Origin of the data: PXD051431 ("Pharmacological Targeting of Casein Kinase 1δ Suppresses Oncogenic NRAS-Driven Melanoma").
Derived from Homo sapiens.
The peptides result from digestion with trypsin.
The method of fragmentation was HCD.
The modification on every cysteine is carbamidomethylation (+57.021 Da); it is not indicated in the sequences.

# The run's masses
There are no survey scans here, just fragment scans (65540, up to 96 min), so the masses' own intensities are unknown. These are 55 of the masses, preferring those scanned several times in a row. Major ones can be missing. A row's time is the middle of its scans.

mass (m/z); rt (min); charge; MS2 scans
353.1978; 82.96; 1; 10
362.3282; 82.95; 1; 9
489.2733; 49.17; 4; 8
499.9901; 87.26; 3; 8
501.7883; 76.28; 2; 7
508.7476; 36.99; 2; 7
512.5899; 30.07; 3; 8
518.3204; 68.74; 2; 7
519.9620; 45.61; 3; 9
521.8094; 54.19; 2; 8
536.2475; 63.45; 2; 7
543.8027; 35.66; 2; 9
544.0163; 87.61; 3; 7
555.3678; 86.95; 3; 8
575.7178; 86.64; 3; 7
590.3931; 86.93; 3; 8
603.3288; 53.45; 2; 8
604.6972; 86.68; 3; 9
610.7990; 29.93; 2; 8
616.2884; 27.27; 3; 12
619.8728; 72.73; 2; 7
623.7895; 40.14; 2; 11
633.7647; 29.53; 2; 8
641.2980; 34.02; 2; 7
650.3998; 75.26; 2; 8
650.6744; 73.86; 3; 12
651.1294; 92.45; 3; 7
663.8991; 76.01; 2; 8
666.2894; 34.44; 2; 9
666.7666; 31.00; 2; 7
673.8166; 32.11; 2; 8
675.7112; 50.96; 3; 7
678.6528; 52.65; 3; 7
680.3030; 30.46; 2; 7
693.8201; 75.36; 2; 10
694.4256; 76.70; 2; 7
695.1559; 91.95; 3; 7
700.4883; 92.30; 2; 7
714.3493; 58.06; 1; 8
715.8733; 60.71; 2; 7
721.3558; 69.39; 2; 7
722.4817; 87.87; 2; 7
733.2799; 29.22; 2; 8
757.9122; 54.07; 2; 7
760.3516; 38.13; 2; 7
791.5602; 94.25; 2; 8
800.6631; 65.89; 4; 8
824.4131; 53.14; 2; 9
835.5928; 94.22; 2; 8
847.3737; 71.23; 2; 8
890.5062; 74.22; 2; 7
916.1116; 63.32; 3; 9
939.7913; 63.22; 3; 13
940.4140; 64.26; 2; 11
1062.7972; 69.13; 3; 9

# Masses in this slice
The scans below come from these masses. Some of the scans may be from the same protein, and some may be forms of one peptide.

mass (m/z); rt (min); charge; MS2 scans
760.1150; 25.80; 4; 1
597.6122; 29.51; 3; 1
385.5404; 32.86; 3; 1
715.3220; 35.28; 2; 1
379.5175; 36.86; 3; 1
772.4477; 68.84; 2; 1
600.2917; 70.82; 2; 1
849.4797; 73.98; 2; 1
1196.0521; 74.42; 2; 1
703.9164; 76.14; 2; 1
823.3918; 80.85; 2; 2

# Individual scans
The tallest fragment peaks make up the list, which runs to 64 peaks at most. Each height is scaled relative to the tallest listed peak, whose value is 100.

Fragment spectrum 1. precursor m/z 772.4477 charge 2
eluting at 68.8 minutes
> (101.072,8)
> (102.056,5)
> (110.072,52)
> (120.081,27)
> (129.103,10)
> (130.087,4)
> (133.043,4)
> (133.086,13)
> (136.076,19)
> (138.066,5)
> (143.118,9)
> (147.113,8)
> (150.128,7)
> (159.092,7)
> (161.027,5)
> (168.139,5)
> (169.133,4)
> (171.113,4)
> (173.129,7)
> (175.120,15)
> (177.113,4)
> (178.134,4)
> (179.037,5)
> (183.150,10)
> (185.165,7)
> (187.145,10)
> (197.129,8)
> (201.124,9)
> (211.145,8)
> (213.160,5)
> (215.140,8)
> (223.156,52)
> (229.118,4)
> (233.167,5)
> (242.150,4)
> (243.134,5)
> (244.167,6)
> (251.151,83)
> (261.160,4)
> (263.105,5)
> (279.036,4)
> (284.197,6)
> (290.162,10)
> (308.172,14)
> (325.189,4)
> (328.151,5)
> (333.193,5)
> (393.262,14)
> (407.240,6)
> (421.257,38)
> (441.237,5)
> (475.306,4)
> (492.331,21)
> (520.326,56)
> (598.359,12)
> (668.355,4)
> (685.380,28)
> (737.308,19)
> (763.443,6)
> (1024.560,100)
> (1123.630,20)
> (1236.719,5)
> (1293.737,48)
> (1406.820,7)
Peptide matches: {"HLGLVPLEPGGWLR": "99%"}
Source protein: Insulin receptor substrate 4 (IRS4, O14654)
Peak labels:
m/z 175.12: y1
m/z 685.38: y6
m/z 1024.56: y9
m/z 1123.63: y10
m/z 1236.72: y11
m/z 1293.74: y12
m/z 1406.82: y13
m/z 251.15: b2
m/z 308.17: b3
m/z 421.26: b4
m/z 520.33: b5
m/z 668.36: y6-NH3
m/z 290.16: b3-H2O
m/z 223.16: a2
m/z 393.26: a4
m/z 492.33: a5
m/z 763.44: p-H2O++
m/z 143.12: int(LG-CO)
m/z 169.13: int(VP-CO)
m/z 171.11: int(LG)
m/z 183.15: int(PL-CO)
m/z 185.17: int(LV-CO)
m/z 197.13: int(VP)
m/z 211.15: int(PL)
m/z 213.16: int(LV)
m/z 215.14: int(LE-CO)
m/z 243.13: int(LE)
m/z 284.20: int(LGL)
m/z 102.06: Imm-E
m/z 110.07: Imm-H
m/z 159.09: Imm-W

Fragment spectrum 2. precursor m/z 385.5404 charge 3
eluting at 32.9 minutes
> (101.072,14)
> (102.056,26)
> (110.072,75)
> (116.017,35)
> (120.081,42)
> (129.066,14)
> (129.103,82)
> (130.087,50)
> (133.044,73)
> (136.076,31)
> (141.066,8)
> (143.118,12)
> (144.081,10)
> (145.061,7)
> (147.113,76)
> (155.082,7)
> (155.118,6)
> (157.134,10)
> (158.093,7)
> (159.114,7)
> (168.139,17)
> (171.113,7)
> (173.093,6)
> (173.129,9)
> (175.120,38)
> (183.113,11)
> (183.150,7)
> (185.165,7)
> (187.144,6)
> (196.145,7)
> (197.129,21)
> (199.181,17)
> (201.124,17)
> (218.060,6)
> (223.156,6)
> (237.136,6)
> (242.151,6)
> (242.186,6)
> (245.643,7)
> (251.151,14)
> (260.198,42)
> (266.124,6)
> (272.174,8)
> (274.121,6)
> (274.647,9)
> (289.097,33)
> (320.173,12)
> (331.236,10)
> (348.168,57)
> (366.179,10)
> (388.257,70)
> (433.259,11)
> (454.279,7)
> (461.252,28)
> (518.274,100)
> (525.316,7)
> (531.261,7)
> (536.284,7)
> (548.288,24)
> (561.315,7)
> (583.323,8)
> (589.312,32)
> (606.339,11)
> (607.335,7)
Peptide matches: {"EVHLGACGALK": "99%"}
Source protein: Catenin delta-1 (CTNND1, O60716)
Peak labels:
m/z 147.11: y1
m/z 260.20: y2
m/z 331.24: y3
m/z 388.26: y4
m/z 548.29: y5
m/z 274.65: y5++
m/z 366.18: b3
m/z 536.28: b5
m/z 129.10: y1-H2O
m/z 130.09: y1-NH3
m/z 242.19: y2-H2O
m/z 531.26: y5-NH3
m/z 348.17: b3-H2O
m/z 461.25: b4-H2O
m/z 518.27: b5-H2O
m/z 589.31: b6-H2O
m/z 102.06: a1
m/z 201.12: a2
m/z 101.07: int(GA-CO)
m/z 129.07: int(GA)
m/z 143.12: int(LG-CO)
m/z 171.11: int(LG)
m/z 218.06: int(CG)
m/z 223.16: int(HL-CO)
m/z 237.14: int(VH)
m/z 242.15: int(LGA)
m/z 251.15: int(HL)
m/z 289.10: int(GAC)
m/z 110.07: Imm-H
m/z 133.04: Imm-C(cam)

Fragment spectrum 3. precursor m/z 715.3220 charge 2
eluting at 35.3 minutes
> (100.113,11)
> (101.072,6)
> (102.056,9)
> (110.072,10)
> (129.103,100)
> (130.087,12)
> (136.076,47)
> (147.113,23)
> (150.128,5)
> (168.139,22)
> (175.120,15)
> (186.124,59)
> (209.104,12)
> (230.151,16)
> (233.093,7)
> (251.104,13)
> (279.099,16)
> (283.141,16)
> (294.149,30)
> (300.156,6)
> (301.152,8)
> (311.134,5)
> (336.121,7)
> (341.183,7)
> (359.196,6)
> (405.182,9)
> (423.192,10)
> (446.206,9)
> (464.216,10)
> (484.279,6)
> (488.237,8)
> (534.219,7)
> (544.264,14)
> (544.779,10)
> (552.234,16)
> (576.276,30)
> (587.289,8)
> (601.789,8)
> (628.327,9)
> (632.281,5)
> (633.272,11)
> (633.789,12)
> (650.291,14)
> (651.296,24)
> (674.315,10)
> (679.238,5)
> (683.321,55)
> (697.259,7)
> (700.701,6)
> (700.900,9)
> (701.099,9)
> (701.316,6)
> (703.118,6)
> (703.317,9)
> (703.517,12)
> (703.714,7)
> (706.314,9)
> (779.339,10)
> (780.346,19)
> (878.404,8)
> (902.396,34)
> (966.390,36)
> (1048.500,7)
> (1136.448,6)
Peptide matches: {"YDGKWEVEEM[+15.9949]K": "99%"}
Source protein: Calnexin (CANX, P27824)
Peak labels:
m/z 147.11: y1
m/z 294.15: y2
m/z 423.19: y3
m/z 552.23: y4
m/z 780.35: y6
m/z 576.28: y9++
m/z 633.79: y10++
m/z 279.10: b2
m/z 336.12: b3
m/z 464.22: b4
m/z 650.29: b5
m/z 779.34: b6
m/z 878.40: b7
m/z 129.10: y1-H2O
m/z 130.09: y1-NH3
m/z 230.15: y2-CH4SO
m/z 359.20: y3-CH4SO
m/z 405.18: y3-H2O
m/z 488.24: y4-CH4SO
m/z 601.79: y10-CH4SO++
m/z 446.21: b4-H2O
m/z 632.28: b5-H2O
m/z 633.27: b5-NH3
m/z 251.10: a2
m/z 683.32: p-CH4SO++
m/z 706.31: p-H2O++
m/z 301.15: int(DGK)
m/z 102.06: Imm-E
m/z 136.08: Imm-Y

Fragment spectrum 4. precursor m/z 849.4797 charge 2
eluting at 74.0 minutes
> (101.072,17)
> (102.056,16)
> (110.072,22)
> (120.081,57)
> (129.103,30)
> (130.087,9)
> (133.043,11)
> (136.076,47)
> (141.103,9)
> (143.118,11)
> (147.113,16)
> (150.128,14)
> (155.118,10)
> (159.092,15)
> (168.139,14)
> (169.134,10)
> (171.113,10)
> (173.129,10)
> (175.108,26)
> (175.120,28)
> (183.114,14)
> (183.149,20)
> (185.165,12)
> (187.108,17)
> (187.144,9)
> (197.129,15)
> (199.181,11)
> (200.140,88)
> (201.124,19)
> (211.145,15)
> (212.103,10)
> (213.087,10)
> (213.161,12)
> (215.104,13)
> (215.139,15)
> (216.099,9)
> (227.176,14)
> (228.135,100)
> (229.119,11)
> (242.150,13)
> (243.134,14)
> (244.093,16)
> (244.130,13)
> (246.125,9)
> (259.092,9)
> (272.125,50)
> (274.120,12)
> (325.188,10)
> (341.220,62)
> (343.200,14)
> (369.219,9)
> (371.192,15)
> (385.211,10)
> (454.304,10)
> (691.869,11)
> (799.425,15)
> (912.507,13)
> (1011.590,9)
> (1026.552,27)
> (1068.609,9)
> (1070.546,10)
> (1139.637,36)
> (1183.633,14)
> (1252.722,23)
Peptide matches: {"NIILEEGKEILVGDVG": "75%", "something unlisted": "25%"}
Source protein: Cofilin-1 (CFL1, P23528), if the peptide is right
Peak labels:
m/z 175.11: y2
m/z 228.14: b2
m/z 341.22: b3
m/z 454.30: b4
m/z 1026.55: b9
m/z 1139.64: b10
m/z 1252.72: b11
m/z 272.13: y3-H2O
m/z 912.51: y9-NH3
m/z 200.14: a2
m/z 371.19: int(VGDV)
m/z 385.21: int(LVGD)
m/z 102.06: Imm-E

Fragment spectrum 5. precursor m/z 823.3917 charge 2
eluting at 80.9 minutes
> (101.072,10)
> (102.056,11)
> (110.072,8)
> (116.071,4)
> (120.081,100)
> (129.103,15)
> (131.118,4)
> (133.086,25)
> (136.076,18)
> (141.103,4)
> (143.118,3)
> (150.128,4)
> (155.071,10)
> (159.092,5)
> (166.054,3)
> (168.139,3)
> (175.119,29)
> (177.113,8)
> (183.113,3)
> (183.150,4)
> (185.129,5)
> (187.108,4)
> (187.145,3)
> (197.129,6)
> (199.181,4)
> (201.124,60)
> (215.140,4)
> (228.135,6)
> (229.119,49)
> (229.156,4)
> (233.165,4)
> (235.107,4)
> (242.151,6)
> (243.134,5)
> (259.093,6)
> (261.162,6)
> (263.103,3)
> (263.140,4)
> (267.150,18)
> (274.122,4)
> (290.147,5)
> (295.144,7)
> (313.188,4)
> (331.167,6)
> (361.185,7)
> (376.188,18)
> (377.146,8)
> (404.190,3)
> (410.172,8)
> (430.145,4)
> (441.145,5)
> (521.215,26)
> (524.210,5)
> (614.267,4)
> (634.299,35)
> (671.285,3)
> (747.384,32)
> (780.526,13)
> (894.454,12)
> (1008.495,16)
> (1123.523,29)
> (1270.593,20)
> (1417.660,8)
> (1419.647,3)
Peptide matches: {"DIFFDNFIICADR": "99%"}
Source protein: Calnexin (CANX, P27824)
Peak labels:
m/z 175.12: y1
m/z 290.15: y2
m/z 361.19: y3
m/z 521.22: y4
m/z 634.30: y5
m/z 747.38: y6
m/z 894.45: y7
m/z 1008.50: y8
m/z 1123.52: y9
m/z 1270.59: y10
m/z 1417.66: y11
m/z 229.12: b2
m/z 376.19: b3
m/z 201.12: a2
m/z 233.17: int(IF-CO)
m/z 235.11: int(FD-CO)
m/z 261.16: int(IF)
m/z 263.10: int(FD)
m/z 267.15: int(FF-CO)
m/z 274.12: int(IC)
m/z 295.14: int(FF)
m/z 377.15: int(FDN)
m/z 410.17: int(FFD)
m/z 120.08: Imm-F

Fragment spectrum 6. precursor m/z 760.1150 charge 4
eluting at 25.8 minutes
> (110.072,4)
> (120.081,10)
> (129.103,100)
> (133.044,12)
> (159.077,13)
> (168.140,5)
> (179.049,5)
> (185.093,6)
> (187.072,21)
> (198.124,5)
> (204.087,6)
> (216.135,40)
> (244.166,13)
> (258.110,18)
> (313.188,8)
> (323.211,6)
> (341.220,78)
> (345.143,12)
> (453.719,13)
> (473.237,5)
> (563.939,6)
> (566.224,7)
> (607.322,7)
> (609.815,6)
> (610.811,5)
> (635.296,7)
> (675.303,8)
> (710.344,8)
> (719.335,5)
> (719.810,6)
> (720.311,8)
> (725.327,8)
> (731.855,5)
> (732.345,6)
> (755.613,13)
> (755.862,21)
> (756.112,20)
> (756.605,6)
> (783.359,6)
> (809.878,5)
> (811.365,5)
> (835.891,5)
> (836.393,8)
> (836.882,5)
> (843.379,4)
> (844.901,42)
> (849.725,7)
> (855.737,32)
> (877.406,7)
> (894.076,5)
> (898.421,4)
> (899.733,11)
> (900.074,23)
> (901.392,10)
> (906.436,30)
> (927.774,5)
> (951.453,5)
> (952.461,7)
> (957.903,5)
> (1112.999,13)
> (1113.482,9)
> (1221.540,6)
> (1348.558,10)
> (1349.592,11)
Peptide matches: {"DAASKPSGEGSFSKPGDGGSPSKPSDHEPPK": "90%"}
Source protein: Insulin receptor substrate 4 (IRS4, O14654)
Peak labels:
m/z 244.17: y2
m/z 341.22: y3
m/z 607.32: y5
m/z 906.44: y8
m/z 453.72: y8++
m/z 609.82: y11++
m/z 710.34: y14++
m/z 844.90: y17++
m/z 952.46: y19++
m/z 732.35: y22+++
m/z 855.74: y26+++
m/z 898.42: y27+++
m/z 187.07: b2
m/z 258.11: b3
m/z 345.14: b4
m/z 473.24: b5
m/z 843.38: b9
m/z 1221.54: b13
m/z 809.88: b17++
m/z 899.73: b28+++
m/z 129.10: y1-H2O
m/z 323.21: y3-H2O
m/z 835.89: y17-H2O++
m/z 836.39: y17-NH3++
m/z 901.39: b20-H2O++
m/z 159.08: a2
m/z 755.61: p-H2O++++
m/z 755.86: p-NH3++++
m/z 185.09: int(PS)
m/z 198.12: int(SK-H2O)
m/z 216.14: int(SK)
m/z 313.19: int(SKP)
m/z 566.22: int(PSDHE)
m/z 110.07: Imm-H
m/z 120.08: Imm-F
m/z 756.11: p-NH3++++ isotope
m/z 900.07: b28+++ isotope

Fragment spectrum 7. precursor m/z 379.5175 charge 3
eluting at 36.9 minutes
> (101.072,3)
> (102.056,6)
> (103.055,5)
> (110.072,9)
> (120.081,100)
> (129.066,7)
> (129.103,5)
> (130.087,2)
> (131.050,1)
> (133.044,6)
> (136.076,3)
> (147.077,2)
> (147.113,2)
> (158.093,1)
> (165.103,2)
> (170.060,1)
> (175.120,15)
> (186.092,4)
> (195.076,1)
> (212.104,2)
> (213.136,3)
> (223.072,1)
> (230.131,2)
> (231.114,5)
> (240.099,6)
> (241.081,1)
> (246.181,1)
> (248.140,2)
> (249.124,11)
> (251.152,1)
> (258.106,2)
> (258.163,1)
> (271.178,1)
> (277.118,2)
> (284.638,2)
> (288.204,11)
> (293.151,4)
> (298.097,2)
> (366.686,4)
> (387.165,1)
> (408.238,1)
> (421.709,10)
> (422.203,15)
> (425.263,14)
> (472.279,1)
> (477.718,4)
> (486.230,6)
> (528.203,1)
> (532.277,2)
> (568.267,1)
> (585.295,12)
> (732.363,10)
Peptide matches: {"FEQFCHLR": "99%"}
Source protein: Insulin receptor substrate 4 (IRS4, O14654)
Peak labels:
m/z 175.12: y1
m/z 288.20: y2
m/z 425.26: y3
m/z 213.14: y3++
m/z 585.30: y4
m/z 293.15: y4++
m/z 732.36: y5
m/z 366.69: y5++
m/z 277.12: b2
m/z 158.09: y1-NH3
m/z 271.18: y2-NH3
m/z 408.24: y3-NH3
m/z 568.27: y4-NH3
m/z 284.64: y4-NH3++
m/z 422.20: y6-NH3++
m/z 486.23: y7-H2O++
m/z 387.17: b3-H2O
m/z 249.12: a2
m/z 251.15: int(HL)
m/z 298.10: int(CH)
m/z 101.07: Imm-Q
m/z 102.06: Imm-E
m/z 110.07: Imm-H
m/z 120.08: Imm-F
m/z 133.04: Imm-C(cam)

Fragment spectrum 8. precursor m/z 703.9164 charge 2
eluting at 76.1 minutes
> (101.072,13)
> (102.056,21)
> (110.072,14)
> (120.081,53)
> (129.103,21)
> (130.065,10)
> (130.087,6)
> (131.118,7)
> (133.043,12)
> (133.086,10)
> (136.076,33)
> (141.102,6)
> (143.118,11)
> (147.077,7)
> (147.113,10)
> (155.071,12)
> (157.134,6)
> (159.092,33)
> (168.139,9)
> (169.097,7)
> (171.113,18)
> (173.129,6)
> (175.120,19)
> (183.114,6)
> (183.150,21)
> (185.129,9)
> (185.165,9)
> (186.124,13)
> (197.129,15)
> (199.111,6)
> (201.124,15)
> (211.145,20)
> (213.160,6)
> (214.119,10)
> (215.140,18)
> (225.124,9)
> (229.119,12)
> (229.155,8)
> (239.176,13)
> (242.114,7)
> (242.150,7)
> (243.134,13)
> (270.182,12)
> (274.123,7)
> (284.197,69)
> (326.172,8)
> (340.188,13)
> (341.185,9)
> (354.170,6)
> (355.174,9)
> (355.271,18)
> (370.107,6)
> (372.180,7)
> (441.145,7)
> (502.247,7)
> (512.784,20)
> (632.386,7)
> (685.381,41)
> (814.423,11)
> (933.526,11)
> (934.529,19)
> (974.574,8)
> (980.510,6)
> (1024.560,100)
Compared with scan 1, the neutral mass is about 137.06 Da lighter. The peaks in common include that scan's y1, y6 and y9. Shifted by that mass: scan 1's b3 to 171.11 (b2 here), b4 to 284.20 (b3 here).
Peptide matches: {"LGLVPLEPGGWLR": "99%"}
Source protein: Insulin receptor substrate 4 (IRS4, O14654)
Peak labels:
m/z 175.12: y1
m/z 685.38: y6
m/z 814.42: y7
m/z 1024.56: y9
m/z 512.78: y9++
m/z 171.11: b2
m/z 284.20: b3
m/z 143.12: a2
m/z 270.18: int(GLV)
m/z 340.19: int(PLE)
m/z 102.06: Imm-E
m/z 159.09: Imm-W

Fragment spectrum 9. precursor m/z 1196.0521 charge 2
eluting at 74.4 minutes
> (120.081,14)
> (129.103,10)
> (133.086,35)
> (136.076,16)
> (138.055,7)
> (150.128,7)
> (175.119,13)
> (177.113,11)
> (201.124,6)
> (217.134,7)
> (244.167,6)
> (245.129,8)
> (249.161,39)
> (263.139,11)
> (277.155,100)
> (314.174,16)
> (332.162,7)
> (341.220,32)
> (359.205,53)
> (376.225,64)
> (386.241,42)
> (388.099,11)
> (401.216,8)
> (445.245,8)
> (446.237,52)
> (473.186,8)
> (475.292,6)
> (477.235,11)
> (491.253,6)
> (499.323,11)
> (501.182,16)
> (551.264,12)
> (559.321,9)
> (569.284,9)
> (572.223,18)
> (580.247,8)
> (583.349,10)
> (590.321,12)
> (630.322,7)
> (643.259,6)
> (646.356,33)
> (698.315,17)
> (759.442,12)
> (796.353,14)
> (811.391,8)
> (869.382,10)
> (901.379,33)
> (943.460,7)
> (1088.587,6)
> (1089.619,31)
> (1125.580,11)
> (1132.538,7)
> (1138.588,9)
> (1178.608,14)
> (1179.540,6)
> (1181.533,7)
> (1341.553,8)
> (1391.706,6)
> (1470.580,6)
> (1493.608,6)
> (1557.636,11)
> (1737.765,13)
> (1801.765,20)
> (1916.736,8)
Peptide matches: {"IYVVDPFSECCM[+15.9949]DISLSPSR": "90%"}
Source protein: Insulin receptor substrate 4 (IRS4, O14654)
Peak labels:
m/z 175.12: y1
m/z 359.21: y3
m/z 446.24: y4
m/z 559.32: y5
m/z 646.36: y6
m/z 759.44: y7
m/z 1181.53: y10
m/z 1341.55: y11
m/z 1557.64: y13
m/z 1801.77: y15
m/z 901.38: y15++
m/z 277.16: b2
m/z 376.23: b3
m/z 475.29: b4
m/z 590.32: b5
m/z 245.13: y2-NH3
m/z 1737.77: y15-CH4SO
m/z 869.38: y15-CH4SO++
m/z 249.16: a2
m/z 201.12: int(IS)
m/z 263.14: int(YV)
m/z 314.17: int(VVD)
m/z 332.16: int(PFS)
m/z 477.24: int(YVVD)
m/z 120.08: Imm-F
m/z 136.08: Imm-Y

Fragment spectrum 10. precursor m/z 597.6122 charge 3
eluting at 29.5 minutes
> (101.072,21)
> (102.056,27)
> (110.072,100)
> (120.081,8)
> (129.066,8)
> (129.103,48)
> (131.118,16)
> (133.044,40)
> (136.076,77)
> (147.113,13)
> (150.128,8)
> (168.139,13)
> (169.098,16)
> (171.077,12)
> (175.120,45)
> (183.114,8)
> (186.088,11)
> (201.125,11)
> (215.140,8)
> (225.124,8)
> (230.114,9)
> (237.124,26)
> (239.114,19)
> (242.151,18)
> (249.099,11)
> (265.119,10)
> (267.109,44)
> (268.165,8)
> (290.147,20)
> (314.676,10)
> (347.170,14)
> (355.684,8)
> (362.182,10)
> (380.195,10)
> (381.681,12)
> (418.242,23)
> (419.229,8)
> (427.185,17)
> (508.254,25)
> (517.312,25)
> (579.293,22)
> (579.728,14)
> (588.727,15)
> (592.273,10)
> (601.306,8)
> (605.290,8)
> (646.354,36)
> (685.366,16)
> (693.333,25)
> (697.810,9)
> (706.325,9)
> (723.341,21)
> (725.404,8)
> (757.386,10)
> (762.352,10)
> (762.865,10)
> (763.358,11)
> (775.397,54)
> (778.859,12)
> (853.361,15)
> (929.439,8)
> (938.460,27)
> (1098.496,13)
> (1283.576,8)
Peptide matches: {"HELQANCYEEVKDR": "99%"}
Source protein: Cofilin-1 (CFL1, P23528)
Peak labels:
m/z 175.12: y1
m/z 290.15: y2
m/z 418.24: y3
m/z 517.31: y4
m/z 646.35: y5
m/z 775.40: y6
m/z 938.46: y7
m/z 1098.50: y8
m/z 1283.58: y10
m/z 706.33: y11++
m/z 762.87: y12++
m/z 267.11: b2
m/z 380.20: b3
m/z 508.25: b4
m/z 579.29: b5
m/z 693.33: b6
m/z 347.17: b6++
m/z 853.36: b7
m/z 427.19: b7++
m/z 314.68: y5-H2O++
m/z 757.39: y6-H2O
m/z 697.81: y11-NH3++
m/z 249.10: b2-H2O
m/z 362.18: b3-H2O
m/z 239.11: a2
m/z 186.09: int(AN)
m/z 242.15: int(LQ)
m/z 101.07: Imm-Q
m/z 102.06: Imm-E
m/z 110.07: Imm-H
m/z 133.04: Imm-C(cam)
m/z 136.08: Imm-Y

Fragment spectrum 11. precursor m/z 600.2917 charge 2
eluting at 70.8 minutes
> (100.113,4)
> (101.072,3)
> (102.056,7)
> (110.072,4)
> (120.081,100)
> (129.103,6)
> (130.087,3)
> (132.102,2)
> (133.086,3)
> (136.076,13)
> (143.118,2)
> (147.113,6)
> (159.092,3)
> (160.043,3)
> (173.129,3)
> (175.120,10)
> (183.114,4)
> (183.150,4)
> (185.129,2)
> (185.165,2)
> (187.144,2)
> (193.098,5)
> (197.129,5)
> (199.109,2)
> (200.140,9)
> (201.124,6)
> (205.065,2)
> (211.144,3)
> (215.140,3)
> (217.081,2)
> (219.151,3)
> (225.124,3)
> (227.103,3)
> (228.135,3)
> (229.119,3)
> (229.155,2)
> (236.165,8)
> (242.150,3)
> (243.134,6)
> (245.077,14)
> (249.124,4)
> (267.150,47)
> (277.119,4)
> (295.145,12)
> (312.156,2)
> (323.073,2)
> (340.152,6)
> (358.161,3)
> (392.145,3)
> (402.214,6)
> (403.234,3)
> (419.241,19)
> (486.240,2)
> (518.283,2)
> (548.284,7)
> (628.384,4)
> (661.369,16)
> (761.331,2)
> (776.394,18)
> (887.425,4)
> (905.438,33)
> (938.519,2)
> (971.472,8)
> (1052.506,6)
Peptide matches: {"FFEDLEPFR": "99%"}
Source protein: Calnexin (CANX, P27824)
Peak labels:
m/z 175.12: y1
m/z 419.24: y3
m/z 548.28: y4
m/z 661.37: y5
m/z 776.39: y6
m/z 905.44: y7
m/z 1052.51: y8
m/z 295.15: b2
m/z 402.21: y3-NH3
m/z 887.43: y7-H2O
m/z 267.15: a2
m/z 199.11: int(EP-CO)
m/z 201.12: int(DL-CO)
m/z 215.14: int(LE-CO)
m/z 217.08: int(ED-CO)
m/z 225.12: int(LE-H2O)
m/z 227.10: int(EP)
m/z 229.12: int(DL)
m/z 243.13: int(LE)
m/z 245.08: int(ED)
m/z 249.12: int(FE-CO)
m/z 277.12: int(FE)
m/z 340.15: int(EDL-H2O)
m/z 358.16: int(EDL)
m/z 392.15: int(FED)
m/z 102.06: Imm-E
m/z 120.08: Imm-F

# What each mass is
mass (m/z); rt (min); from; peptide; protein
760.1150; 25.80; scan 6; DAASKPSGEGSFSKPGDGGSPSKPSDHEPPK; IRS4
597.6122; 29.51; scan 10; HELQANCYEEVKDR; CFL1
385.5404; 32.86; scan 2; EVHLGACGALK; CTNND1
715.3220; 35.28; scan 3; YDGKWEVEEM[+15.9949]K; CANX
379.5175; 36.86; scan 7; FEQFCHLR; IRS4
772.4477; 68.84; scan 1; HLGLVPLEPGGWLR; IRS4
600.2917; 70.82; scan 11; FFEDLEPFR; CANX
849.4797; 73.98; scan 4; NIILEEGKEILVGDVG (uncertain); CFL1, if the peptide is right
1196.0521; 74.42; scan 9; IYVVDPFSECCM[+15.9949]DISLSPSR; IRS4
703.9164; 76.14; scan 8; LGLVPLEPGGWLR; IRS4
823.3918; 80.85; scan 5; DIFFDNFIICADR; CANX

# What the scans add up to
- Scans 1, 6, 7, 8 and 9: 5 peptides of Insulin receptor substrate 4 (IRS4, O14654). These scans cover residues 360-373, 377-384, 853-883 and 1045-1064 of its 1257 residues.
- Scans 3, 5 and 11: 3 peptides of Calnexin (CANX, P27824). These scans cover residues 100-110, 407-415 and 432-444 of its 592 residues.